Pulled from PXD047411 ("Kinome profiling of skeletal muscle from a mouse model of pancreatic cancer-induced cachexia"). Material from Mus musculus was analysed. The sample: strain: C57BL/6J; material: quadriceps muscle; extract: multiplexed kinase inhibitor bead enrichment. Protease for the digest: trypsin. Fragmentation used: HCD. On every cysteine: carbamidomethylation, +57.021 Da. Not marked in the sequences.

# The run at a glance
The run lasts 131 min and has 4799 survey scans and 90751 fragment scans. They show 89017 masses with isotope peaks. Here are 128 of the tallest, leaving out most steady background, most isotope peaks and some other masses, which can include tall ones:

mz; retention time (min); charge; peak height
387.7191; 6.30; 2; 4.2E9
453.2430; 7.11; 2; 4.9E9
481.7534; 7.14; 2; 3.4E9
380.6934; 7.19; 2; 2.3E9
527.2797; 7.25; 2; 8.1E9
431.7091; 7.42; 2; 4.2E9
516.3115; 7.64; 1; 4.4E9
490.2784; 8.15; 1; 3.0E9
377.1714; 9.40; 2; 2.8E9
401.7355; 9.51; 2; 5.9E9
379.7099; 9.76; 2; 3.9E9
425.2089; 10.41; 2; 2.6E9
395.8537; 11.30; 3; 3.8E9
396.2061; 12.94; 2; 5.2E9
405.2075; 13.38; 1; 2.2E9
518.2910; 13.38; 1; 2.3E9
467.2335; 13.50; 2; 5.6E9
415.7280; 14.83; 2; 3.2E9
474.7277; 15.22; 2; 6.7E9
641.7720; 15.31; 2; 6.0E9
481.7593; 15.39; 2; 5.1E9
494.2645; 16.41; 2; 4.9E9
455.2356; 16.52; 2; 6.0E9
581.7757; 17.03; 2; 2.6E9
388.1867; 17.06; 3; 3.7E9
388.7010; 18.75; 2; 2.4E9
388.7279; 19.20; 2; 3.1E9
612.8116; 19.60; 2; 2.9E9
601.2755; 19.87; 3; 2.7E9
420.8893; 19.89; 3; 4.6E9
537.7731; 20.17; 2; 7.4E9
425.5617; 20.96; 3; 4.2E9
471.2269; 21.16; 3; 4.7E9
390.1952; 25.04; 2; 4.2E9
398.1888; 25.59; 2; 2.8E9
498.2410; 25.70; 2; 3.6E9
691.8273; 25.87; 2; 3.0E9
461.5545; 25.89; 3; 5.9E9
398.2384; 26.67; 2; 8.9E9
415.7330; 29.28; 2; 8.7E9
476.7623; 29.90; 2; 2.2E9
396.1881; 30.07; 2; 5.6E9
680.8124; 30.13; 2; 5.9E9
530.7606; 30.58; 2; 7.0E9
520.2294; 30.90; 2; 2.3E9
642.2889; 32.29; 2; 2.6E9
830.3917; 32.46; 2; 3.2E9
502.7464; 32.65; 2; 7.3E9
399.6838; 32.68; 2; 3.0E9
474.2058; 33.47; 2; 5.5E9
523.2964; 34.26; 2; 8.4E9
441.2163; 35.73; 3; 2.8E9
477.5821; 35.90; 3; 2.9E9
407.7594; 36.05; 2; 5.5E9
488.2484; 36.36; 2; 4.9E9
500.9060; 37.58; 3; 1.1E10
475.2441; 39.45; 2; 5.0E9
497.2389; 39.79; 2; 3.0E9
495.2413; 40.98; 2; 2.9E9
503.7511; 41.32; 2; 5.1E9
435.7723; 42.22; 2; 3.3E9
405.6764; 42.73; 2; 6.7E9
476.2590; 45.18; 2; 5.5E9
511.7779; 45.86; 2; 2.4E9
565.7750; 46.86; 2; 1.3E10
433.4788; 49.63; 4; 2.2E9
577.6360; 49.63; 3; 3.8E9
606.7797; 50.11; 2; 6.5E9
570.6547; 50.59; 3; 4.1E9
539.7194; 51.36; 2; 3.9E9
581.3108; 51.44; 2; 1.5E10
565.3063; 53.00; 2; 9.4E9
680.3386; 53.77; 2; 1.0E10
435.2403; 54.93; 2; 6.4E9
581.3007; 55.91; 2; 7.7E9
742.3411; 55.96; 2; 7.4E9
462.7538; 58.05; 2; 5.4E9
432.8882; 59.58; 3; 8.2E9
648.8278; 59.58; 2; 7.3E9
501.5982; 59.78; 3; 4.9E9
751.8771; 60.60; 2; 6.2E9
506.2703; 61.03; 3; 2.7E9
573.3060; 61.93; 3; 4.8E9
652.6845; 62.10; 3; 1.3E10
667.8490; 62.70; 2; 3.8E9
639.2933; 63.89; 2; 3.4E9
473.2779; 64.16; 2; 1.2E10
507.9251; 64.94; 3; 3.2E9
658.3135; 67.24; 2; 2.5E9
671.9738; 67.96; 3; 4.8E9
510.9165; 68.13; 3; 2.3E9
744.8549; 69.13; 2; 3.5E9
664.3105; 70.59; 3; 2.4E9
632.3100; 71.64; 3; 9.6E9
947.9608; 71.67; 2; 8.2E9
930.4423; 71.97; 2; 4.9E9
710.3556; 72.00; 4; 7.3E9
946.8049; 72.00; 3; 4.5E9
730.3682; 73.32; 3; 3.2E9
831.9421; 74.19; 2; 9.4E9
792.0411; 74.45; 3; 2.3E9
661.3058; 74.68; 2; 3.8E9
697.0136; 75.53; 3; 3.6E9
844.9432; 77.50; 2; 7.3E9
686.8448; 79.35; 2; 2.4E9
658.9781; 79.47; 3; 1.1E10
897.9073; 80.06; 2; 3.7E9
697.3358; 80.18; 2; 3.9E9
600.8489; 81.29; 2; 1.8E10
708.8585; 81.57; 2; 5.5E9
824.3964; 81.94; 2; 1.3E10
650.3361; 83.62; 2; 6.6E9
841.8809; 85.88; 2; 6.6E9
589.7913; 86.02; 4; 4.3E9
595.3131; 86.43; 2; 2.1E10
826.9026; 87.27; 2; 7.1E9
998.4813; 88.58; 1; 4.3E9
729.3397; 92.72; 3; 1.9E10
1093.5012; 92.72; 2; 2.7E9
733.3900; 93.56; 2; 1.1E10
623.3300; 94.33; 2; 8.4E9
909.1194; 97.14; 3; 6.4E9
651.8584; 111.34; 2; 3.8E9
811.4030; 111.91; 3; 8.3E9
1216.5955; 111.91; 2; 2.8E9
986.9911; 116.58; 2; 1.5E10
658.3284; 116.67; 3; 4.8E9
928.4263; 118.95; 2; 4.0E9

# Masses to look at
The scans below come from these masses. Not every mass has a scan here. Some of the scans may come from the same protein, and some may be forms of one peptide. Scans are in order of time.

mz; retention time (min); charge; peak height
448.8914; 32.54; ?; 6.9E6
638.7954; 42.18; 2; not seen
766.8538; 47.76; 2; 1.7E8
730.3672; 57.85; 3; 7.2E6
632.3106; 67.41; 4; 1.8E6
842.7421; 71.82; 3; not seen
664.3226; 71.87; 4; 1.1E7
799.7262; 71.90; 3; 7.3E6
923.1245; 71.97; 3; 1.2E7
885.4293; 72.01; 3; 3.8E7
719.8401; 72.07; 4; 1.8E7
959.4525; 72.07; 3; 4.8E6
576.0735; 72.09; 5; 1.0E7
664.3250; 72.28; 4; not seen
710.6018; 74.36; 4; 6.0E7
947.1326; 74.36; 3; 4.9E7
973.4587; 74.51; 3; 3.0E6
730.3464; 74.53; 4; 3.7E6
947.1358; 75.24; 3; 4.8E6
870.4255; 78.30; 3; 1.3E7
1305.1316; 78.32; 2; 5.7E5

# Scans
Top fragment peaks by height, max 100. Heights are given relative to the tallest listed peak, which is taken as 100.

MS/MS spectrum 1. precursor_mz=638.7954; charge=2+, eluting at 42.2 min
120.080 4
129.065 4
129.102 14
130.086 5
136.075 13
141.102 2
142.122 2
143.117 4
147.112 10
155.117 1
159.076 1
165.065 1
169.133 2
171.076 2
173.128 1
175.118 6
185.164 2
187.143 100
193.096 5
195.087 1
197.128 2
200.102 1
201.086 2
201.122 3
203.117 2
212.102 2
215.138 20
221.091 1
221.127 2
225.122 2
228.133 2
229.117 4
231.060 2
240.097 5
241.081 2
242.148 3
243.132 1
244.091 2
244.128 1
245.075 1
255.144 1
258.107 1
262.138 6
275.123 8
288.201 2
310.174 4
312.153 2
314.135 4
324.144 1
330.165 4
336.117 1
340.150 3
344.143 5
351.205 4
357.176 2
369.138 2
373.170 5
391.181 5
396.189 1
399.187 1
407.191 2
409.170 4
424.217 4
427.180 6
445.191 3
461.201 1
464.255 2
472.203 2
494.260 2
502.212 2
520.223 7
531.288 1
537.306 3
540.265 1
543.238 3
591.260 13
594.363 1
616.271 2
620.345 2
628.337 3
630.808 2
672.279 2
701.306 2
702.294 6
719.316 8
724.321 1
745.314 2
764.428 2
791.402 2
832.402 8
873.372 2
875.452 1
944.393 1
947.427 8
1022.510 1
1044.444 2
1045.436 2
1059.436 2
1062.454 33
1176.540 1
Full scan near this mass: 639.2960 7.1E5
ID: TLDDLQAEEDK (very high)
Protein: Myosin-4 (Myh4, Q5SX39) (or a close relative)
Peak labels: 129.10 y1-H2O, 130.09 y1-NH3, 147.11 y1, 187.14 a2, 197.13 b2-H2O, 200.10 int(QA), 201.09 int(AE), 201.12 int(LD-CO), 215.14 b2, 229.12 int(LD), 231.06 int(DD), 242.15 int(LQ), 244.13 y2-H2O, 245.08 int(ED), 262.14 y2, 312.15 b3-H2O, 330.17 b3, 344.14 int(LDD), 357.18 int(DLQ), 373.17 y3-H2O, 391.18 y3, 427.18 b4-H2O, 445.19 b4, 472.20 int(DDLQ), 502.21 y4-H2O, 520.22 y4, 540.27 b5-H2O, 591.26 y5, 701.31 y6-H2O, 702.29 y6-NH3, 719.32 y6, 832.40 y7, 947.43 y8, 1044.44 y9-H2O, 1045.44 y9-NH3, 1062.45 y9

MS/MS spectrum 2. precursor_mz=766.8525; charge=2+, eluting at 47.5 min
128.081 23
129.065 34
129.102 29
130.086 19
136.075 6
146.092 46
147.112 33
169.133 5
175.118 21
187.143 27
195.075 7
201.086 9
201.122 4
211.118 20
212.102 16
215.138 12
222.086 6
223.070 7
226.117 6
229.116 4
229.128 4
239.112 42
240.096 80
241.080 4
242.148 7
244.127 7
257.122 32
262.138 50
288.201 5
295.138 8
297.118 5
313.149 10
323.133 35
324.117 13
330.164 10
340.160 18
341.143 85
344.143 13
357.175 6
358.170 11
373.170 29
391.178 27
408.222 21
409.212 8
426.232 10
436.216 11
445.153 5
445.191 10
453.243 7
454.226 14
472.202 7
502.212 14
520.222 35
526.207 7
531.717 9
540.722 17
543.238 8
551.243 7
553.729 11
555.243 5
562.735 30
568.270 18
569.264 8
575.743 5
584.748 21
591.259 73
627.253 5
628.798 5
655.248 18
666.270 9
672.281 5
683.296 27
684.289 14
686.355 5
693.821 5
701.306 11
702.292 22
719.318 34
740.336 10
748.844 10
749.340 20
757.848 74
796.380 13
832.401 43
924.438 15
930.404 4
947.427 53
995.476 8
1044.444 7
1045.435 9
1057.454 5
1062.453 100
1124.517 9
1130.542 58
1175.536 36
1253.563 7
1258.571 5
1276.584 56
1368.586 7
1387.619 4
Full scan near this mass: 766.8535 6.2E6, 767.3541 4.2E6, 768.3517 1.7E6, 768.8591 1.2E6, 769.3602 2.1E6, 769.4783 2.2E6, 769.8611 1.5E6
Compared with scan 1, this peptide measures about 256.11 Da heavier. Recurring here: scan 1's y2, y3, y4, y5, y6, y7, y8 and y9. Shifted by that mass: scan 1's b4 to 701.31 (b6 here).
ID: QQTLDDLQAEEDK (very high)
Protein: Myosin-4 (Myh4, Q5SX39) (or a close relative)
Peak labels: 129.10 y1-H2O, 130.09 y1-NH3, 147.11 y1, 187.14 int(TL-CO), 201.09 int(AE), 201.12 int(LD-CO), 215.14 int(TL), 229.12 int(LD), 229.13 a2, 239.11 b2-H2O, 240.10 b2-NH3, 242.15 int(LQ), 244.13 y2-H2O, 257.12 b2, 262.14 y2, 330.16 int(TLD), 340.16 b3-H2O, 341.14 b3-NH3, 344.14 int(LDD), 357.18 int(DLQ), 358.17 b3, 373.17 y3-H2O, 391.18 y3, 445.15 int(AEED), 445.19 int(TLDD), 453.24 b4-H2O, 454.23 b4-NH3, 472.20 int(DDLQ), 502.21 y4-H2O, 520.22 y4, 568.27 b5-H2O, 591.26 y5, 683.30 b6-H2O, 693.82 y12-H2O++, 701.31 b6, 702.29 y6-NH3, 719.32 y6, 757.85 precursor-H2O++, 796.38 b7-H2O, 832.40 y7, 924.44 b8-H2O, 930.40 y8-NH3, 947.43 y8, 995.48 b9-H2O, 1044.44 y9-H2O, 1045.44 y9-NH3, 1062.45 y9, 1124.52 b10-H2O, 1175.54 y10, 1253.56 b11-H2O, 1258.57 y11-H2O, 1276.58 y11, 1368.59 b12-H2O, 1387.62 y12-NH3

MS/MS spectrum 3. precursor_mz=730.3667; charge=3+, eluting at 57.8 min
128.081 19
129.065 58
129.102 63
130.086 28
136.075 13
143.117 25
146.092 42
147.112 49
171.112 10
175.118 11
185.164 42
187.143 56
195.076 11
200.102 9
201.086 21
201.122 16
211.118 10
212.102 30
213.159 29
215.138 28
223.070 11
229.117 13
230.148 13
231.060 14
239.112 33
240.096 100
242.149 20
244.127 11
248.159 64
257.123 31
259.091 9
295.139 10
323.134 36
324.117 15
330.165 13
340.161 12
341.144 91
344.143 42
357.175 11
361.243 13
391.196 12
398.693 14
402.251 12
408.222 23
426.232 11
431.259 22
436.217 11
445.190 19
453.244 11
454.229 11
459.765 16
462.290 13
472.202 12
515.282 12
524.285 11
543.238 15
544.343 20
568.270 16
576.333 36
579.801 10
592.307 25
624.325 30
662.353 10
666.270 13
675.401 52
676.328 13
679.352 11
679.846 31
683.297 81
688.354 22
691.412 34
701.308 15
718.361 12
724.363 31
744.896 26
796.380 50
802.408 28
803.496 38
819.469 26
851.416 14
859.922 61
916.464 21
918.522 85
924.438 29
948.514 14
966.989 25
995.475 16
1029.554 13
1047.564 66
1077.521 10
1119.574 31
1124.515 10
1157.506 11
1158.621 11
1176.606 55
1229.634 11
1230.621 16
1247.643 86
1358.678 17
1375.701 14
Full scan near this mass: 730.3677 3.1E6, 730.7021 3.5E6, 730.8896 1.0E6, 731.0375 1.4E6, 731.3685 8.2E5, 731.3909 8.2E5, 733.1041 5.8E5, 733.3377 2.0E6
Compared with scan 2, this peptide measures about 656.39 Da heavier. The peaks in common include that scan's b2, b6 and y1. Moved by the same mass: scan 2's y2 to 918.52 (y8 here), y3 to 1047.56 (y9 here), y4 to 1176.61 (y10 here), y5 to 1247.64 (y11 here), y6 to 1375.70 (y12 here).
ID: QQTLDDLQAEEDKVNTLTK (very high)
Protein: Myosin-4 (Myh4, Q5SX39) (or a close relative)
Peak labels: 129.10 y1-H2O, 130.09 y1-NH3, 147.11 y1, 187.14 int(TL-CO), 200.10 int(QA), 201.09 int(AE), 201.12 int(LD-CO), 215.14 int(TL), 229.12 int(LD), 230.15 y2-H2O, 231.06 int(DD), 239.11 b2-H2O, 240.10 b2-NH3, 242.15 int(LQ), 244.13 int(DK), 248.16 y2, 257.12 b2, 259.09 int(EE), 330.17 int(TLD), 340.16 b3-H2O, 341.14 b3-NH3, 344.14 int(LDD), 357.18 int(DLQ), 361.24 y3, 402.25 y7++, 445.19 int(TLDD), 453.24 b4-H2O, 454.23 b4-NH3, 459.77 y8++, 462.29 y4, 472.20 int(DDLQ), 515.28 y9-H2O++, 524.29 y9++, 568.27 b5-H2O, 576.33 y5, 579.80 y10-H2O++, 624.33 y11++, 675.40 y6, 679.35 y12-H2O++, 679.85 y12-NH3++, 683.30 b6-H2O, 688.35 y12++, 701.31 b6, 724.36 precursor-H2O+++, 744.90 y13++, 796.38 b7-H2O, 802.41 y14++, 803.50 y7, 851.42 y15-NH3++, 859.92 y15++, 916.46 y16++, 918.52 y8, 924.44 b8-H2O, 966.99 y17++, 995.48 b9-H2O, 1029.55 y9-H2O, 1047.56 y9, 1124.52 b10-H2O, 1176.61 y10, 1229.63 y11-H2O, 1230.62 y11-NH3, 1247.64 y11, 1358.68 y12-NH3, 1375.70 y12

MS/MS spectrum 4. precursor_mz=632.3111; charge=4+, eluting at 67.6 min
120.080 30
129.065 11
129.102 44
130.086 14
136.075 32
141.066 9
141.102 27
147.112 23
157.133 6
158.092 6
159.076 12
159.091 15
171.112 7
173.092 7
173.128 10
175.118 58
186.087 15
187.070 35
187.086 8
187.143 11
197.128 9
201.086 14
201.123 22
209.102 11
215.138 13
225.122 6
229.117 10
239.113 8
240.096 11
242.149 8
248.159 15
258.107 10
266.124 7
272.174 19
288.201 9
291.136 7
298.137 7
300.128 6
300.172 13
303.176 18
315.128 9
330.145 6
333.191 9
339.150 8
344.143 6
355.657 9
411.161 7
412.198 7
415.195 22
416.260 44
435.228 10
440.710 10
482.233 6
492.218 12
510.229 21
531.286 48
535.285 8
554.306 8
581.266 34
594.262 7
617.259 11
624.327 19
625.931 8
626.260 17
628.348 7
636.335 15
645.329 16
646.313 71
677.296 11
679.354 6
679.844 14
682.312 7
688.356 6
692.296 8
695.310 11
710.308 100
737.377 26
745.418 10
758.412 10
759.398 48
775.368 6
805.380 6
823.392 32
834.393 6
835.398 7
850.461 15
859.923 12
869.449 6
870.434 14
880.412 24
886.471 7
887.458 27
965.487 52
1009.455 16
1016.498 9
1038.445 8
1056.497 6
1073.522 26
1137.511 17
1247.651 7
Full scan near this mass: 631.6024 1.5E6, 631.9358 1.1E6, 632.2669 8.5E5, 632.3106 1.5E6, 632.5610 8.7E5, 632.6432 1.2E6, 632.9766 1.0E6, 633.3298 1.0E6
Relative to scan 3, this peptide measures about 337.14 Da heavier. Recurring here: that scan's y1, y2, y11, y11++, y12++ and y15++. Shifted by that mass: that scan's b2 to 594.26 (b5 here), b6 to 1038.45 (b9 here).
ID: EAHQQTLDDLQAEEDKVNTLTK (high)
Protein: Myosin-4 (Myh4, Q5SX39) (or a close relative)
Peak labels: 129.10 y1-H2O, 130.09 y1-NH3, 147.11 y1, 173.09 a2, 201.09 b2, 248.16 y2, 339.15 b6-H2O++, 594.26 b5, 624.33 y11++, 677.30 b6-H2O, 679.35 y12-H2O++, 679.84 y12-NH3++, 688.36 y12++, 695.31 b6, 859.92 y15++, 1038.45 b9, 1247.65 y11

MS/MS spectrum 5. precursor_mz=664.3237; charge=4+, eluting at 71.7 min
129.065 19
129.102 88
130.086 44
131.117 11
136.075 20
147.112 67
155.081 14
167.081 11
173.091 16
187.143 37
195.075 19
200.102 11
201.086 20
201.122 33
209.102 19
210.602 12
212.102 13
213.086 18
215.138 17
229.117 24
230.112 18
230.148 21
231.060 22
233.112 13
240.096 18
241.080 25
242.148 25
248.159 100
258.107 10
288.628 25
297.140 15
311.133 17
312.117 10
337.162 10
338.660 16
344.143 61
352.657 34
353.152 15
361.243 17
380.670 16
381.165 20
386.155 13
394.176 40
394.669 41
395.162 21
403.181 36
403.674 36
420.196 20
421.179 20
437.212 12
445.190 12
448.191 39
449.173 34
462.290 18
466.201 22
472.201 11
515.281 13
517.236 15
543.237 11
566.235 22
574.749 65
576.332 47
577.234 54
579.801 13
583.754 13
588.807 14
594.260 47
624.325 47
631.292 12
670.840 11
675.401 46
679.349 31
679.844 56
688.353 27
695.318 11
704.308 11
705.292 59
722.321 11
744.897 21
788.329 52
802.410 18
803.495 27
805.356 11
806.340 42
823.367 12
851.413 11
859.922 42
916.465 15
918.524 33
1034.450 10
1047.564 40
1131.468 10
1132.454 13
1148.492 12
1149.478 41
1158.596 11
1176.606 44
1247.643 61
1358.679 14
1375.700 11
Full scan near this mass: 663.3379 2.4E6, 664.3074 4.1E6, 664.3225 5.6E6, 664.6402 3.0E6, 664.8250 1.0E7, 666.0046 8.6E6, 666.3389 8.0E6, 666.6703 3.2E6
Against scan 4, the neutral mass is about 128.05 Da heavier. Recurring here: scan 4's y1, y2, y11, y11++, y12++ and y15++. Moved by the same mass: that scan's b5 to 722.32 (b6 here), b6 to 823.37 (b7 here).
ID: QEAHQQTLDDLQAEEDKVNTLTK (very high)
Protein: Myosin-4 (Myh4, Q5SX39) (or a close relative)
Peak labels: 129.10 y1-H2O, 130.09 y1-NH3, 147.11 y1, 173.09 int(EA-CO), 187.14 int(TL-CO), 200.10 int(QA), 201.09 int(EA), 201.12 int(LD-CO), 209.10 int(AH), 215.14 int(TL), 229.12 int(LD), 230.11 a2, 230.15 y2-H2O, 231.06 int(DD), 240.10 b2-H2O, 241.08 b2-NH3, 242.15 int(LQ), 248.16 y2, 258.11 b2, 288.63 b5-H2O++, 311.13 b3-H2O, 312.12 b3-NH3, 337.16 int(AHQ), 344.14 int(LDD), 352.66 b6-H2O++, 353.15 b6-NH3++, 361.24 y3, 403.18 b7-H2O++, 403.67 b7-NH3++, 445.19 int(TLDD), 448.19 b4-H2O, 449.17 b4-NH3, 462.29 y4, 466.20 b4, 472.20 int(DDLQ), 515.28 y9-H2O++, 517.24 b9-H2O++, 574.75 b10-H2O++, 576.33 y5, 577.23 b5-NH3, 579.80 y10-H2O++, 583.75 b10++, 588.81 y10++, 594.26 b5, 624.33 y11++, 631.29 b11-H2O++, 675.40 y6, 679.35 y12-H2O++, 679.84 y12-NH3++, 688.35 y12++, 695.32 b12-H2O++, 704.31 b6-H2O, 705.29 b6-NH3, 722.32 b6, 744.90 y13++, 802.41 y14++, 803.50 y7, 805.36 b7-H2O, 806.34 b7-NH3, 823.37 b7, 851.41 y15-NH3++, 859.92 y15++, 916.47 y16++, 918.52 y8, 1034.45 b9-NH3, 1047.56 y9, 1148.49 b10-H2O, 1149.48 b10-NH3, 1158.60 y10-H2O, 1176.61 y10, 1247.64 y11, 1358.68 y12-NH3, 1375.70 y12

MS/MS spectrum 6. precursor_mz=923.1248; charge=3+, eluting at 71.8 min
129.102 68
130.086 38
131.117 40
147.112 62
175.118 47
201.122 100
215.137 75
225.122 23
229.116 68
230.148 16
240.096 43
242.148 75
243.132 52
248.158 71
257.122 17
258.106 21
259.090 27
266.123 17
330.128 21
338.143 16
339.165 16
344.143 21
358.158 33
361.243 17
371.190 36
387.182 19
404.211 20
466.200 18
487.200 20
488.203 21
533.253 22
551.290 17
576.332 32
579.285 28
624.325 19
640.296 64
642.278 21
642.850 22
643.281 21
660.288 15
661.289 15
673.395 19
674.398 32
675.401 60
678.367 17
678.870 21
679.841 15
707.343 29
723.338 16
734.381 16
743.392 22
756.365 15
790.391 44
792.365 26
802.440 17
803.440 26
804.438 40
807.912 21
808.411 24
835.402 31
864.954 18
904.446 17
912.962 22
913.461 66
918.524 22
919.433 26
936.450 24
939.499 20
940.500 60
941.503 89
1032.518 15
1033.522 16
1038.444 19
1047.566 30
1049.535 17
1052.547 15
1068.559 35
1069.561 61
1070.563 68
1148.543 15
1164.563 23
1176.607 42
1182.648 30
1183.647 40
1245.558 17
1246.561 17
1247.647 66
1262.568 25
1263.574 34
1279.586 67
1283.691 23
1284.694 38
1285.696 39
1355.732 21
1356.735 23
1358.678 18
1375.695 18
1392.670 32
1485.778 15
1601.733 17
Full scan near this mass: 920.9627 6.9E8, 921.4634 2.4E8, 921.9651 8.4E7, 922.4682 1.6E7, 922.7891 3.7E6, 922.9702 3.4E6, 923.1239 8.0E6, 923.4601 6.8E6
Relative to scan 5, this peptide measures about 113.09 Da heavier. Recurring here: scan 5's y5, y6, y8, y9, y10, y11, y11++ and y12. Shifted by that mass: scan 5's b2 to 371.19 (b3 here), b4 to 579.29 (b5 here), b5 to 707.34 (b6 here), b6 to 835.40 (b7 here), b7 to 936.45 (b8 here).
ID: LQEAHQQTLDDLQAEEDKVNTLTK (very high)
Protein: Myosin-4 (Myh4, Q5SX39) (or a close relative)
Peak labels: 129.10 y1-H2O, 130.09 y1-NH3, 147.11 y1, 225.12 b2-NH3, 230.15 y2-H2O, 242.15 b2, 248.16 y2, 330.13 int(AEE), 338.14 int(EAH), 344.14 int(LDD), 361.24 y3, 371.19 b3, 466.20 int(QEAH), 551.29 a5, 576.33 y5, 579.29 b5, 624.33 y11++, 640.30 b11++, 675.40 y6, 679.84 y12-NH3++, 707.34 b6, 835.40 b7, 918.52 y8, 936.45 b8, 1047.57 y9, 1049.54 b9, 1164.56 b10, 1176.61 y10, 1247.65 y11, 1262.57 b11-NH3, 1263.57 b11-NH3 isotope, 1279.59 b11, 1358.68 y12-NH3, 1375.70 y12, 1392.67 b12

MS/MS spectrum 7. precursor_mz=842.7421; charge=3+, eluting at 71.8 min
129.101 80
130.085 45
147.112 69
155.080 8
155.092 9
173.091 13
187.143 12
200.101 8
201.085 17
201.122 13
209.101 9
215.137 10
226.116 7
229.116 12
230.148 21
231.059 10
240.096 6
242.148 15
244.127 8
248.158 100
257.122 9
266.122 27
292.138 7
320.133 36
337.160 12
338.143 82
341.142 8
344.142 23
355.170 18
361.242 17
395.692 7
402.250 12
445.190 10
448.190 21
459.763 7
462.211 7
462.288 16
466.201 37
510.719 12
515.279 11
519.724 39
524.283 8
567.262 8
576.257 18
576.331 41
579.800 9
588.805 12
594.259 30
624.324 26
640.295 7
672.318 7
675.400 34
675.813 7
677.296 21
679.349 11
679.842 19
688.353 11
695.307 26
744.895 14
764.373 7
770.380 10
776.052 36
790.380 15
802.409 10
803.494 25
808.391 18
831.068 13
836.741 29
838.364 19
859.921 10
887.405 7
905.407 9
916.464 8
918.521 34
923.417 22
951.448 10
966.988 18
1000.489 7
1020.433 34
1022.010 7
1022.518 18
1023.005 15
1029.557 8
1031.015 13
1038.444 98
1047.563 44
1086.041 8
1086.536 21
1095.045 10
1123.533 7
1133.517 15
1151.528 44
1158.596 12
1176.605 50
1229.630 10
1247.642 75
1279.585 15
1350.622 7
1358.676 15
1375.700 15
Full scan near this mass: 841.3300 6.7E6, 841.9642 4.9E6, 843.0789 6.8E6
Same neutral mass as scan 4, at another charge, but 4 min later. The peaks in common include that scan's b6, b9, y1, y2, y11, y11++, y12++ and y15++.
ID: EAHQQTLDDLQAEEDKVNTLTK (very high)
Protein: Myosin-4 (Myh4, Q5SX39) (or a close relative)
Peak labels: 129.10 y1-H2O, 130.09 y1-NH3, 147.11 y1, 173.09 a2, 187.14 int(TL-CO), 200.10 int(QA), 201.09 b2, 201.12 int(LD-CO), 209.10 int(AH), 215.14 int(TL), 229.12 int(LD), 230.15 y2-H2O, 231.06 int(DD), 242.15 int(LQ), 244.13 int(DK), 248.16 y2, 257.12 int(QQ), 266.12 int(HQ), 320.13 b3-H2O, 337.16 int(AHQ), 338.14 b3, 344.14 int(LDD), 361.24 y3, 395.69 b7-H2O++, 402.25 y7++, 445.19 int(TLDD), 448.19 b4-H2O, 459.76 y8++, 462.21 b8++, 462.29 y4, 466.20 b4, 510.72 b9-H2O++, 515.28 y9-H2O++, 519.72 b9++, 524.28 y9++, 567.26 b10-H2O++, 576.33 y5, 579.80 y10-H2O++, 588.81 y10++, 594.26 b5, 624.32 y11++, 640.30 b11++, 675.40 y6, 675.81 b12++, 677.30 b6-H2O, 679.35 y12-H2O++, 679.84 y12-NH3++, 688.35 y12++, 695.31 b6, 744.90 y13++, 776.05 y20+++, 790.38 b7-H2O, 802.41 y14++, 803.49 y7, 808.39 b7, 836.74 precursor-H2O+++, 859.92 y15++, 905.41 b8-H2O, 916.46 y16++, 918.52 y8, 923.42 b8, 966.99 y17++, 1020.43 b9-H2O, 1022.01 y18-H2O++, 1029.56 y9-H2O, 1031.02 y18++, 1038.44 b9, 1047.56 y9, 1086.04 y19-H2O++, 1086.54 y19-NH3++, 1095.05 y19++, 1123.53 a10, 1133.52 b10-H2O, 1151.53 b10, 1158.60 y10-H2O, 1176.61 y10, 1229.63 y11-H2O, 1247.64 y11, 1279.59 b11, 1350.62 b12, 1358.68 y12-NH3, 1375.70 y12

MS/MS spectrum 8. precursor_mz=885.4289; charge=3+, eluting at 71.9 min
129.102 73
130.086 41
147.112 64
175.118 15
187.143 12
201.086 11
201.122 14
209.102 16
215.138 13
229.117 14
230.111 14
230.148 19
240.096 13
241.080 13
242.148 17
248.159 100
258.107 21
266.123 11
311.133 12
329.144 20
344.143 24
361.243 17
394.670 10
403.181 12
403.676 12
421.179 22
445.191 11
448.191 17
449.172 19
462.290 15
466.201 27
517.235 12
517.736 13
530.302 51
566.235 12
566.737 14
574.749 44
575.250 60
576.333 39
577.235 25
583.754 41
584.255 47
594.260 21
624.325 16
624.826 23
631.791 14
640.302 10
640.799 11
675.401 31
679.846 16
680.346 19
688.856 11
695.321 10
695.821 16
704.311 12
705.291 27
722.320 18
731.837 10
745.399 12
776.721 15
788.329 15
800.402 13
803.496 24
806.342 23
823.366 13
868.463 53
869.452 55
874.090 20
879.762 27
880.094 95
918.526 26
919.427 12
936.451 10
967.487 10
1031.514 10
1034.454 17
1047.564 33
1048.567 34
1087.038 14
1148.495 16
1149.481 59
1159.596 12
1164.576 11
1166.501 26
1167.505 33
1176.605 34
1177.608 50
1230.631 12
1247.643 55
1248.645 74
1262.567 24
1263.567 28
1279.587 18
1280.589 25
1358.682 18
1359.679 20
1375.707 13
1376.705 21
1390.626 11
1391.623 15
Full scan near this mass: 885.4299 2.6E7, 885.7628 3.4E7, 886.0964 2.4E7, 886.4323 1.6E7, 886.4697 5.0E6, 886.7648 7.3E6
Same neutral mass as scan 5, at another charge and at about the same time. The peaks in common include that scan's y6, y7, y8, y9, y10, y11, y11++ and y12.
ID: QEAHQQTLDDLQAEEDKVNTLTK (very high)
Protein: Myosin-4 (Myh4, Q5SX39) (or a close relative)
Peak labels: 129.10 y1-H2O, 130.09 y1-NH3, 147.11 y1, 187.14 int(TL-CO), 201.09 int(EA), 201.12 int(LD-CO), 209.10 int(AH), 215.14 int(TL), 229.12 int(LD), 230.11 a2, 230.15 y2-H2O, 240.10 b2-H2O, 241.08 b2-NH3, 242.15 int(LQ), 248.16 y2, 258.11 b2, 266.12 int(HQ), 311.13 b3-H2O, 329.14 b3, 344.14 int(LDD), 361.24 y3, 403.18 b7-H2O++, 403.68 b7-NH3++, 445.19 int(TLDD), 448.19 b4-H2O, 449.17 b4-NH3, 462.29 y4, 466.20 b4, 517.24 b9-H2O++, 517.74 b9-H2O++ isotope, 574.75 b10-H2O++, 575.25 b10-H2O++ isotope, 576.33 y5, 577.24 b5-NH3, 583.75 b10++, 584.26 b10++ isotope, 594.26 b5, 624.33 y11++, 624.83 y11++ isotope, 640.30 b11++, 640.80 b11++ isotope, 675.40 y6, 679.85 y12-NH3++, 680.35 y12-NH3++ isotope, 695.32 b12-H2O++, 695.82 b12-H2O++ isotope, 704.31 b6-H2O, 705.29 b6-NH3, 722.32 b6, 803.50 y7, 806.34 b7-NH3, 823.37 b7, 879.76 precursor-NH3+++, 918.53 y8, 919.43 b8-NH3, 936.45 b8, 1034.45 b9-NH3, 1047.56 y9, 1048.57 y9 isotope, 1148.50 b10-H2O, 1149.48 b10-NH3, 1166.50 b10, 1167.51 b10 isotope, 1176.61 y10, 1247.64 y11, 1248.65 y11 isotope, 1262.57 b11-NH3, 1263.57 b11-NH3 isotope, 1279.59 b11, 1280.59 b11 isotope, 1358.68 y12-NH3, 1359.68 y12-NH3 isotope, 1375.71 y12, 1376.71 y12 isotope, 1390.63 b12-NH3, 1391.62 b12-NH3 isotope

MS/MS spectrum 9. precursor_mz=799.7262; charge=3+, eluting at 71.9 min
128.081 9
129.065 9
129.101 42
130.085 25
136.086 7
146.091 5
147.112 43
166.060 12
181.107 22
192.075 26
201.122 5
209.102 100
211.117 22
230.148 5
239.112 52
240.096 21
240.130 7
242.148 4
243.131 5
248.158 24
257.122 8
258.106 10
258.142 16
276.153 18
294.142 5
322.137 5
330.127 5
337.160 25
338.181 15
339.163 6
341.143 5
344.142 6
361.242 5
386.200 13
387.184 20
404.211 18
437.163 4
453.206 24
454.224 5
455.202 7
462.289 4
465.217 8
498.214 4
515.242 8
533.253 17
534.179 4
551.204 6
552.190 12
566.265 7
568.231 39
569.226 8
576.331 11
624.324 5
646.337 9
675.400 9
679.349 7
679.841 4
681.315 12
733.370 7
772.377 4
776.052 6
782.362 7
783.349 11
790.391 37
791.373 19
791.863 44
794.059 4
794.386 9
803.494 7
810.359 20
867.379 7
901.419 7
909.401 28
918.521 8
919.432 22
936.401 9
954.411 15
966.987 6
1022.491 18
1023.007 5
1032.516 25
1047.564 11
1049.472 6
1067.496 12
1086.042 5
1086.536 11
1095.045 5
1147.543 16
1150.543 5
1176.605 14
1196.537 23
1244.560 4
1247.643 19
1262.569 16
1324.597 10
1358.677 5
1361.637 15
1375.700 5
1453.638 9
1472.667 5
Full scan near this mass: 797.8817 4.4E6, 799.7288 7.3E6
Compared with scan 7, the neutral mass is about 129.05 Da lighter. The peaks in common include scan 7's y9, y10, y11, y11++, y12, y17++, y19++ and y20+++. Moved by the same mass: that scan's b3 to 209.10 (b2 here), b4 to 337.16 (b3 here), b5 to 465.22 (b4 here), b6 to 566.27 (b5 here), b7 to 679.35 (b6 here).
ID: AHQQTLDDLQAEEDKVNTLTK (very high)
Protein: Myosin-4 (Myh4, Q5SX39) (or a close relative)
Peak labels: 129.10 y1-H2O, 130.09 y1-NH3, 147.11 y1, 181.11 a2, 209.10 b2, 230.15 y2-H2O, 248.16 y2, 330.13 int(AEE), 337.16 b3, 344.14 int(LDD), 361.24 y3, 455.20 b8++, 462.29 y4, 465.22 b4, 566.27 b5, 576.33 y5, 624.32 y11++, 675.40 y6, 679.35 b6, 679.84 y12-NH3++, 776.05 y20+++, 794.06 precursor-NH3+++, 803.49 y7, 909.40 b8, 918.52 y8, 966.99 y17++, 1022.49 b9, 1047.56 y9, 1086.04 y19-H2O++, 1086.54 y19-NH3++, 1095.05 y19++, 1150.54 b10, 1176.61 y10, 1247.64 y11, 1358.68 y12-NH3, 1375.70 y12

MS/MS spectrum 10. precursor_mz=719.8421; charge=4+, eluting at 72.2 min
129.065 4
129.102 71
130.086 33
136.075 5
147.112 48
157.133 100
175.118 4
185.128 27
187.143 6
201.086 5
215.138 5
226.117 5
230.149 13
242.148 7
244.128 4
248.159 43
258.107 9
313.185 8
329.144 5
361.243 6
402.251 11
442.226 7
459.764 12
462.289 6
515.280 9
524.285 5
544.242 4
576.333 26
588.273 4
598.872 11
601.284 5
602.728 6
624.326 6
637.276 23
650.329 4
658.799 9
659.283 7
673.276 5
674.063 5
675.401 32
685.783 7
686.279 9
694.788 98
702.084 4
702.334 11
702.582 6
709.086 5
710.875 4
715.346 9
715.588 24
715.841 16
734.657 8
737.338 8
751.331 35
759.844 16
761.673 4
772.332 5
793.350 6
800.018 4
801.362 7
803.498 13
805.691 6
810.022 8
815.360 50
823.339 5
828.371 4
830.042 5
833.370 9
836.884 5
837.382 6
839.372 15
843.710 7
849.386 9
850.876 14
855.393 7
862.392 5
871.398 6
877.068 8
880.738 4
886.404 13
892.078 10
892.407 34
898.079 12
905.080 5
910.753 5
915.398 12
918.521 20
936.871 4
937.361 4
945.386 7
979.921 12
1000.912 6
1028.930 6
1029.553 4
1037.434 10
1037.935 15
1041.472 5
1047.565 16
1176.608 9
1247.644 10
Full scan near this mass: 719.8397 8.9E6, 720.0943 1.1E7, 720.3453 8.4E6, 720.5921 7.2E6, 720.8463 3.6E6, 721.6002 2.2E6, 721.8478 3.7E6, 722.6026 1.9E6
Compared with scan 6, this peptide measures about 108.99 Da heavier. The peaks in common include that scan's y3, y5, y6, y8, y9, y10, y11 and y11++. Moved by the same mass, divided by the ion's charge: scan 6's b11++ to 694.79 (b12++ here).
ID: ALQEAHQQTLDDLQAEEDKVNTLTK plus a calcium ion in place of two protons (+37.947 Da), site not determined (high)
Protein: Myosin-4 (Myh4, Q5SX39) (or a close relative)
Peak labels: 129.10 y1-H2O, 130.09 y1-NH3, 147.11 y1, 157.13 a2, 185.13 b2, 187.14 int(TL-CO), 201.09 int(EA), 215.14 int(TL), 230.15 y2-H2O, 242.15 int(LQ), 244.13 int(DK), 248.16 y2, 258.11 int(QE), 313.19 b3, 329.14 int(QEA), 361.24 y3, 402.25 y7++, 442.23 b4, 459.76 y8++, 462.29 y4, 515.28 y9-H2O++, 524.29 y9++, 576.33 y5, 624.33 y11++, 650.33 b6, 675.40 y6, 685.78 b12-H2O++, 686.28 b12-NH3++, 694.79 b12++, 702.08 y24++++, 702.33 y24++++ isotope, 702.58 y24++++ 2nd isotope, 715.35 precursor-H2O++++, 715.59 precursor-NH3++++, 715.84 precursor-NH3++++ isotope, 734.66 b19+++, 751.33 b13++, 803.50 y7, 805.69 b21+++, 815.36 b14++, 839.37 b22+++, 850.88 b15++, 855.39 y22+++, 877.07 b23+++, 898.08 y23+++, 910.75 b24+++, 915.40 b16++, 918.52 y8, 979.92 b17++, 1029.55 y9-H2O, 1037.43 b18++, 1037.94 b18++ isotope, 1041.47 y18-NH3++, 1047.57 y9, 1176.61 y10, 1247.64 y11

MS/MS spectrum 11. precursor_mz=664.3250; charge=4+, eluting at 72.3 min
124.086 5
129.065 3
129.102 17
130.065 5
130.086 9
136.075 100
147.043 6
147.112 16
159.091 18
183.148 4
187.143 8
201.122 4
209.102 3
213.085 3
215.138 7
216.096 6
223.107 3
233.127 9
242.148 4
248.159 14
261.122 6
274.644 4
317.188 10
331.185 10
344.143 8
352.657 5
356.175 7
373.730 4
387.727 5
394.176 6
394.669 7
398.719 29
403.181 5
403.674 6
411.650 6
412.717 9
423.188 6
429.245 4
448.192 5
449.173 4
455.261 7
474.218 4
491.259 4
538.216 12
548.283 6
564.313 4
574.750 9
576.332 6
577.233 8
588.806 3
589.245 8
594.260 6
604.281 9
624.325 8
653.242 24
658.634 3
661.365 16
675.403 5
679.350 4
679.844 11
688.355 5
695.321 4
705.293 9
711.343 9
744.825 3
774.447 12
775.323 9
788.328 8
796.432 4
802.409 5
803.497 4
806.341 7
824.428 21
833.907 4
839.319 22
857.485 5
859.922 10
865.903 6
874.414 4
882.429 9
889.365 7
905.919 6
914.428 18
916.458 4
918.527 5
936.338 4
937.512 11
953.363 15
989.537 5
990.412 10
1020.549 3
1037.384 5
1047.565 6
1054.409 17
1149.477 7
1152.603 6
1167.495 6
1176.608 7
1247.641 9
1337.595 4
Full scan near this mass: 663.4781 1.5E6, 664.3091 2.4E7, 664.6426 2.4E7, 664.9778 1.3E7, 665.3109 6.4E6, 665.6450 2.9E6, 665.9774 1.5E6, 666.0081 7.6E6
The same precursor as scan 5. Shared peaks include scan 5's y10, y10++, y11, y11++, y12++, y14++, y15++ and y16++.
ID: QEAHQQTLDDLQAEEDKVNTLTK (very high)
Protein: Myosin-4 (Myh4, Q5SX39) (or a close relative)
Peak labels: 129.10 y1-H2O, 130.09 y1-NH3, 147.11 y1, 248.16 y2, 344.14 int(LDD), 352.66 b6-H2O++, 403.18 b7-H2O++, 403.67 b7-NH3++, 448.19 b4-H2O, 449.17 b4-NH3, 574.75 b10-H2O++, 576.33 y5, 577.23 b5-NH3, 588.81 y10++, 594.26 b5, 624.33 y11++, 675.40 y6, 679.35 y12-H2O++, 679.84 y12-NH3++, 688.36 y12++, 695.32 b12-H2O++, 705.29 b6-NH3, 802.41 y14++, 803.50 y7, 806.34 b7-NH3, 859.92 y15++, 916.46 y16++, 918.53 y8, 1047.57 y9, 1149.48 b10-NH3, 1176.61 y10, 1247.64 y11

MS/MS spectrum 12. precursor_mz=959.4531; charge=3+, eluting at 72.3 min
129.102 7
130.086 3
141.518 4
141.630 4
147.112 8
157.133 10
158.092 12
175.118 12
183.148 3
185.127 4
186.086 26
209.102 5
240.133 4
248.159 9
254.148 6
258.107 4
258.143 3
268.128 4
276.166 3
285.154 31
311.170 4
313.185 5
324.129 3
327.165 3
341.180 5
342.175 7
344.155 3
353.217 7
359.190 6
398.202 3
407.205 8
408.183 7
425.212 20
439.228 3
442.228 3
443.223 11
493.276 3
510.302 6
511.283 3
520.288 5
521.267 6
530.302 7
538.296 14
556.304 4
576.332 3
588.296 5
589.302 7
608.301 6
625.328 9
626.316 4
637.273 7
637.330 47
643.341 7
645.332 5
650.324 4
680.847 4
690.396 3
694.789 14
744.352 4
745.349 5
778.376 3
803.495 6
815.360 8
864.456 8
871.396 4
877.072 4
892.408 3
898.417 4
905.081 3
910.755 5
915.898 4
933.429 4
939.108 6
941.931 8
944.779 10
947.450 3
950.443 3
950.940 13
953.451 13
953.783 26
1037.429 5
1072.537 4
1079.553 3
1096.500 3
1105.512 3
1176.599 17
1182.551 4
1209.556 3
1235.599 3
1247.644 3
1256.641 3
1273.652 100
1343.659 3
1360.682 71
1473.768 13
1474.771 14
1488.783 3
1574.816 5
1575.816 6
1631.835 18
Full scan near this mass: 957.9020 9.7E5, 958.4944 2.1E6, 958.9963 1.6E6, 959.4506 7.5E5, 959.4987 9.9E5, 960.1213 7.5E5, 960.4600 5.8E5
Same neutral mass as scan 10, at another charge and at about the same time. The peaks in common include scan 10's b14++, b18++, y1, y2, y5, y7, y10 and y11.
ID: ALQEAHQQTLDDLQAEEDKVNTLTK plus a calcium ion in place of two protons (+37.947 Da), site not determined (high)
Protein: Myosin-4 (Myh4, Q5SX39) (or a close relative)
Peak labels: 129.10 y1-H2O, 130.09 y1-NH3, 147.11 y1, 157.13 a2, 185.13 b2, 248.16 y2, 313.19 b3, 442.23 b4, 576.33 y5, 650.32 b6, 694.79 b12++, 778.38 b7, 803.50 y7, 815.36 b14++, 953.45 precursor-H2O+++, 953.78 precursor-NH3+++, 1037.43 b18++, 1105.51 y19-NH3++, 1176.60 y10, 1182.55 y20++, 1209.56 y21-NH3++, 1235.60 b11, 1247.64 y11, 1488.78 y13

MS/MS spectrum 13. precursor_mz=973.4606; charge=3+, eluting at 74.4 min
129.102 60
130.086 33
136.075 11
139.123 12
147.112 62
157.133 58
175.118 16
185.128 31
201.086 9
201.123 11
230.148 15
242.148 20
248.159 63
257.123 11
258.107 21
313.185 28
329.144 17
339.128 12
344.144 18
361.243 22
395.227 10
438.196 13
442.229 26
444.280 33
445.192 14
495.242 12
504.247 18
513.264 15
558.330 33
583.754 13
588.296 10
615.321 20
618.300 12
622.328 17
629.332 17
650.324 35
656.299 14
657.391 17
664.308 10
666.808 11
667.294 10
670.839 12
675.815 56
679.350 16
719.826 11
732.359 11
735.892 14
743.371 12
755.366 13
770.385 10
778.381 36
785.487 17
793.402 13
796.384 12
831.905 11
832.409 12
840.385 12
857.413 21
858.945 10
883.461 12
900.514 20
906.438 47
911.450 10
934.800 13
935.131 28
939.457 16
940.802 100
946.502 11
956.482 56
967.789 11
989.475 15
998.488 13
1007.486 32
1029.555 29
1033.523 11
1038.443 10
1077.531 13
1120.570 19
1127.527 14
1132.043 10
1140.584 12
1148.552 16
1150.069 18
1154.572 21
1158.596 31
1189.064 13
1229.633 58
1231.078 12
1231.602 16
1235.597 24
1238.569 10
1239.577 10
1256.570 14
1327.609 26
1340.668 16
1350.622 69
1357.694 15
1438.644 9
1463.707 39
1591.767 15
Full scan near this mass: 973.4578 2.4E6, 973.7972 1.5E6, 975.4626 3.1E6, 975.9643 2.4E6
Against scan 10, the neutral mass is about 42.02 Da heavier. Recurring here: scan 10's b2, b3, b4, b6, y1, y2 and y3.
ID: ALQEAHQQTLDDLQAEEDKVNT[+79.9663]LTK (very high)
Protein: Myosin-4 (Myh4, Q5SX39) (or a close relative)
Peak labels: 129.10 y1-H2O, 130.09 y1-NH3, 147.11 y1, 157.13 a2, 185.13 b2, 201.09 int(EA), 230.15 y2-H2O, 242.15 int(LQ), 248.16 y2, 257.12 int(QQ), 258.11 int(QE), 313.19 b3, 329.14 int(QEA), 344.14 int(LDD), 361.24 y3, 442.23 b4, 444.28 y4-H3PO4, 445.19 int(TLDD), 495.24 b9-H2O++, 504.25 b9++, 513.26 b5, 615.32 y11-H3PO4++, 618.30 b11++, 622.33 a6, 650.32 b6, 656.30 y5, 657.39 y6-H3PO4, 664.31 y11++, 666.81 b12-H2O++, 675.82 b12++, 679.35 y12-H3PO4++, 719.83 y12-NH3++, 732.36 b13++, 735.89 y13-H3PO4++, 755.37 y6, 778.38 b7, 785.49 y7-H3PO4, 793.40 y14-H3PO4++, 796.38 b14++, 831.91 b15++, 832.41 b15++ isotope, 883.46 y7, 900.51 y8-H3PO4, 906.44 b8, 940.80 precursor-H3PO4+++, 967.79 precursor-NH3+++, 989.48 b9-H2O, 998.49 y8, 1007.49 b9, 1029.56 y9-H3PO4, 1120.57 b10, 1127.53 y9, 1132.04 b20++, 1154.57 y20-H3PO4++, 1158.60 y10-H3PO4, 1189.06 b21++, 1229.63 y11-H3PO4, 1235.60 b11, 1238.57 y10-H2O, 1239.58 y10-H2O isotope, 1256.57 y10, 1327.61 y11, 1350.62 b12, 1357.69 y12-H3PO4, 1438.64 y12-NH3, 1463.71 b13, 1591.77 b14

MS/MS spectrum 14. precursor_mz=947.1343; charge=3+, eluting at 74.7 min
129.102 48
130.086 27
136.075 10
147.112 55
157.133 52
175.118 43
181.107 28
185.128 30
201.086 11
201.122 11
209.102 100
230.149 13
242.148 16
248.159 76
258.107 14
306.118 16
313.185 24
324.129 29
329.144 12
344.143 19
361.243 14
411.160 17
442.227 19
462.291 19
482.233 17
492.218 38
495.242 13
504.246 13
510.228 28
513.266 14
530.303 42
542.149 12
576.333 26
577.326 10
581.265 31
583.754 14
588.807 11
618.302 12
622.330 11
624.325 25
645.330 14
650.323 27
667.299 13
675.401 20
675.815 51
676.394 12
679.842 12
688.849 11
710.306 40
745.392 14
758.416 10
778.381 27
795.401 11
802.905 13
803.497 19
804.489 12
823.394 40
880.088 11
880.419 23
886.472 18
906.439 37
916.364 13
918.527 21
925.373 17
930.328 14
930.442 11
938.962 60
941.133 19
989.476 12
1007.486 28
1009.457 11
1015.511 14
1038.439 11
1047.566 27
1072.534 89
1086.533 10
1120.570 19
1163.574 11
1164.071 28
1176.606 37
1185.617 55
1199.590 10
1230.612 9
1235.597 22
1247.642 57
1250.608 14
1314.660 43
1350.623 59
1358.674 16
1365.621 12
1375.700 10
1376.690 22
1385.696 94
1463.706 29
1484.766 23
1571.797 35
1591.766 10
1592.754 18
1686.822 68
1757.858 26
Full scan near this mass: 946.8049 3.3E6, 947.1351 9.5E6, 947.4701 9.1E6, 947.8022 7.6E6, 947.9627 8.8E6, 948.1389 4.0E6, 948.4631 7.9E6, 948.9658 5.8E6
Compared with scan 12, this peptide measures about 36.96 Da lighter. The peaks in common include scan 12's b7, b11, y1, y2, y5, y7, y10 and y11. Moved by the same mass, divided by the ion's charge: scan 12's y20++ to 1164.07.
ID: ALQEAHQQTLDDLQ[+0.9840]AEEDKVNTLTK (very high)
Protein: Myosin-4 (Myh4, Q5SX39) (or a close relative)
Peak labels: 129.10 y1-H2O, 130.09 y1-NH3, 147.11 y1, 157.13 a2, 181.11 int(AH-CO), 185.13 b2, 201.09 int(EA), 209.10 int(AH), 230.15 y2-H2O, 242.15 int(LQ), 248.16 y2, 258.11 int(QE), 313.19 b3, 329.14 int(QEA), 344.14 int(LDD), 361.24 y3, 442.23 b4, 462.29 y4, 495.24 b9-H2O++, 504.25 b9++, 513.27 b5, 576.33 y5, 588.81 y10++, 618.30 b11++, 622.33 a6, 624.33 y11++, 650.32 b6, 667.30 b12-NH3++, 675.40 y6, 675.82 b12++, 679.84 y12-H2O++, 688.85 y12++, 745.39 y13++, 778.38 b7, 802.91 y14++, 803.50 y7, 823.39 b15-H2O++, 906.44 b8, 918.53 y8, 941.13 precursor-H2O+++, 989.48 b9-H2O, 1007.49 b9, 1047.57 y9, 1086.53 y19-H2O++, 1120.57 b10, 1164.07 y20++, 1176.61 y10, 1199.59 y21++, 1230.61 y11-NH3, 1235.60 b11, 1247.64 y11, 1350.62 b12, 1358.67 y12-H2O, 1376.69 y12, 1463.71 b13, 1592.75 b14

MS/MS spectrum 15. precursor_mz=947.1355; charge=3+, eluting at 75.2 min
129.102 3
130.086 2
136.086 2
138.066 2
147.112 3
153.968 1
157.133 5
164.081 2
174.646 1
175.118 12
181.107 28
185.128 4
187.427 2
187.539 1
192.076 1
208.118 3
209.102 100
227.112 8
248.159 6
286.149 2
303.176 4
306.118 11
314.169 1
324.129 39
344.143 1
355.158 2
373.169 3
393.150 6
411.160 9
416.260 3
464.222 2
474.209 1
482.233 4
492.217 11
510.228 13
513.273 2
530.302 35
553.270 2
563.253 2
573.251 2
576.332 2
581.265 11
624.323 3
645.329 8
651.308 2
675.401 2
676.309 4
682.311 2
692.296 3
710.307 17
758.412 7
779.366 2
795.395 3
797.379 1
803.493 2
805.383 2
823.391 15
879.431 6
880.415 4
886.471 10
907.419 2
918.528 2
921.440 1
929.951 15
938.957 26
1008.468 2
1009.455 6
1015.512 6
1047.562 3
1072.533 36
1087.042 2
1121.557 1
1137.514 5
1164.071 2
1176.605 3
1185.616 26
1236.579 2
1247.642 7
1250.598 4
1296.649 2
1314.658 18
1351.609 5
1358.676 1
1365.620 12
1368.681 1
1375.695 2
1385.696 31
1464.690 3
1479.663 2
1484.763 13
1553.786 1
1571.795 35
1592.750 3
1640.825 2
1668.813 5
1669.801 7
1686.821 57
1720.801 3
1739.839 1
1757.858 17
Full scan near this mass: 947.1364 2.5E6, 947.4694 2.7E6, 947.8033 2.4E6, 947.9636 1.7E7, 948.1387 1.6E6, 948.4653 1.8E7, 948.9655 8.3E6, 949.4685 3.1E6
Same precursor as scan 14. A modification may sit on another residue here, which would move the fragments between the two sites. Shared peaks include that scan's y5, y6, y7, y8, y9, y10, y11 and y11++.
ID: ALQ[+0.9840]EAHQQTLDDLQAEEDKVNTLTK (moderate); alternatively ALQEAHQ[+0.9840]QTLDDLQAEEDKVNTLTK (very low)
The fragments leave the site open.
Protein: Myosin-4 (Myh4, Q5SX39) (or a close relative)
Peak labels for the leading candidate: 129.10 y1-H2O, 130.09 y1-NH3, 147.11 y1, 157.13 a2, 185.13 b2, 248.16 y2, 314.17 b3, 576.33 y5, 624.32 y11++, 651.31 b6, 675.40 y6, 676.31 b12++, 779.37 b7, 803.49 y7, 823.39 b15-H2O++, 879.43 a8, 907.42 b8, 918.53 y8, 1008.47 b9, 1047.56 y9, 1121.56 b10, 1176.61 y10, 1236.58 b11, 1247.64 y11, 1351.61 b12, 1358.68 y12-NH3, 1375.70 y12, 1464.69 b13, 1592.75 b14

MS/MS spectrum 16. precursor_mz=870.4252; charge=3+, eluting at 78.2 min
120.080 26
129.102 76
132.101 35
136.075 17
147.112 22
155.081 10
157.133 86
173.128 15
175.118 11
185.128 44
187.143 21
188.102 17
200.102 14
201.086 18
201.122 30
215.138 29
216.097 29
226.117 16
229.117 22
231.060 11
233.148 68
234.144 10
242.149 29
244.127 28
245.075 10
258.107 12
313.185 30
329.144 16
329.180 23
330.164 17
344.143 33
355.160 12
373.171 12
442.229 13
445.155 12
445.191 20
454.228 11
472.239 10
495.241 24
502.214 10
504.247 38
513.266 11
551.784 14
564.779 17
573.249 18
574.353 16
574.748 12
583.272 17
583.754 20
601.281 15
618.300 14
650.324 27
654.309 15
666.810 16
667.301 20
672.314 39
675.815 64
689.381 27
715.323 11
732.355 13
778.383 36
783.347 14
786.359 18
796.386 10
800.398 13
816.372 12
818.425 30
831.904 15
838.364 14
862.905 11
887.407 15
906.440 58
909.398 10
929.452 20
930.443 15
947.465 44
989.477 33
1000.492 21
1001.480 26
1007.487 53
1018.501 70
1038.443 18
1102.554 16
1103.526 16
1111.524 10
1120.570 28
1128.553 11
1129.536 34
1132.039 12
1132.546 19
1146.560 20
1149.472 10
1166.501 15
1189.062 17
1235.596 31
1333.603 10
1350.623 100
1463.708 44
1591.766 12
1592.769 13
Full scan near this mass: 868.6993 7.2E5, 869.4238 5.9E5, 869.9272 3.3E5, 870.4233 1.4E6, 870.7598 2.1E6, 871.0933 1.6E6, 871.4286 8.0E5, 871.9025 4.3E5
Compared with scan 14, this peptide measures about 230.13 Da lighter. The peaks in common include scan 14's b9, b9++, b10, b11, b11++, b12, b12++ and b13. Shifted by that mass: scan 14's y12 to 1146.56 (y10 here).
ID: ALQEAHQQTLDDLQAEEDKVNTL (very high)
Protein: Myosin-4 (Myh4, Q5SX39) (or a close relative)
Peak labels: 132.10 y1, 157.13 a2, 185.13 b2, 188.10 int(NT-CO), 200.10 int(QA), 201.09 int(EA), 201.12 int(LD-CO), 215.14 y2-H2O, 216.10 int(NT), 229.12 int(LD), 231.06 int(DD), 233.15 y2, 242.15 int(LQ), 244.13 int(DK), 245.08 int(ED), 258.11 int(QE), 313.19 b3, 329.14 int(QEA), 329.18 y3-H2O, 330.16 y3-NH3, 344.14 int(LDD), 355.16 int(EDK-H2O), 373.17 int(EDK), 442.23 b4, 445.16 int(AEED), 445.19 int(TLDD), 472.24 int(EDKV), 495.24 b9-H2O++, 502.21 int(EEDK), 504.25 b9++, 513.27 b5, 551.78 b10-H2O++, 564.78 y10-H2O++, 574.35 y5, 618.30 b11++, 650.32 b6, 666.81 b12-H2O++, 667.30 b12-NH3++, 675.82 b12++, 689.38 y6, 732.36 b13++, 778.38 b7, 796.39 b14++, 818.43 y7, 831.90 b15++, 906.44 b8, 929.45 y8-H2O, 930.44 y8-NH3, 947.47 y8, 989.48 b9-H2O, 1000.49 y9-H2O, 1001.48 y9-NH3, 1007.49 b9, 1018.50 y9, 1102.55 b10-H2O, 1120.57 b10, 1128.55 y10-H2O, 1129.54 y10-NH3, 1132.04 b20++, 1132.55 b20++ isotope, 1146.56 y10, 1189.06 b21++, 1235.60 b11, 1333.60 b12-NH3, 1350.62 b12, 1463.71 b13, 1591.77 b14, 1592.77 b14 isotope

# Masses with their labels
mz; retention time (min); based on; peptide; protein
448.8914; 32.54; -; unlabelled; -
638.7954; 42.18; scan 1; TLDDLQAEEDK; Myh4 (or a close relative)
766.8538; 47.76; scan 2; QQTLDDLQAEEDK; Myh4 (or a close relative)
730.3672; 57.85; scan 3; QQTLDDLQAEEDKVNTLTK; Myh4 (or a close relative)
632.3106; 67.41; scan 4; EAHQQTLDDLQAEEDKVNTLTK; Myh4 (or a close relative)
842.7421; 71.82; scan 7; EAHQQTLDDLQAEEDKVNTLTK; Myh4 (or a close relative)
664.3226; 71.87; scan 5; QEAHQQTLDDLQAEEDKVNTLTK; Myh4 (or a close relative)
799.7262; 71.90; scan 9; AHQQTLDDLQAEEDKVNTLTK; Myh4 (or a close relative)
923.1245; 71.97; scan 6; LQEAHQQTLDDLQAEEDKVNTLTK; Myh4 (or a close relative)
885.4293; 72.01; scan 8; QEAHQQTLDDLQAEEDKVNTLTK; Myh4 (or a close relative)
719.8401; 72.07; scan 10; ALQEAHQQTLDDLQAEEDKVNTLTK and a calcium ion in place of two protons (+37.947 Da), position not fixed by the fragments; Myh4 (or a close relative)
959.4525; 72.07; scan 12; ALQEAHQQTLDDLQAEEDKVNTLTK with a calcium ion in place of two protons (+37.947 Da) (unlocalised); Myh4 (or a close relative)
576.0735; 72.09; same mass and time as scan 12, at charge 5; ALQEAHQQTLDDLQAEEDKVNTLTK plus a calcium ion in place of two protons (+37.947 Da), site not determined; Myh4 (or a close relative)
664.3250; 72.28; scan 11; QEAHQQTLDDLQAEEDKVNTLTK; Myh4 (or a close relative)
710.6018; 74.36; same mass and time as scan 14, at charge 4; ALQEAHQQTLDDLQ[+0.9840]AEEDKVNTLTK; Myh4 (or a close relative)
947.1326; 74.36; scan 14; ALQEAHQQTLDDLQ[+0.9840]AEEDKVNTLTK; Myh4 (or a close relative)
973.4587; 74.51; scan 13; ALQEAHQQTLDDLQAEEDKVNT[+79.9663]LTK; Myh4 (or a close relative)
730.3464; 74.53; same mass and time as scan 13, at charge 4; ALQEAHQQTLDDLQAEEDKVNT[+79.9663]LTK; Myh4 (or a close relative)
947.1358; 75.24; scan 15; ALQ[+0.9840]EAHQQTLDDLQAEEDKVNTLTK (site uncertain); Myh4 (or a close relative)
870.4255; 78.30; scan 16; ALQEAHQQTLDDLQAEEDKVNTL; Myh4 (or a close relative)
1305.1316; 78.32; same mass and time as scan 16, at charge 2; ALQEAHQQTLDDLQAEEDKVNTL; Myh4 (or a close relative)

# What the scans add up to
- Scans 1, 2, 3, 4, 5, 6, 7, 8, 9, 10, 11, 12, 13, 14, 15 and 16: 9 peptides of Myosin-4 (Myh4, Q5SX39). These scans cover residues 1002-1026 of its 1939 residues. Each could also come from a close relative.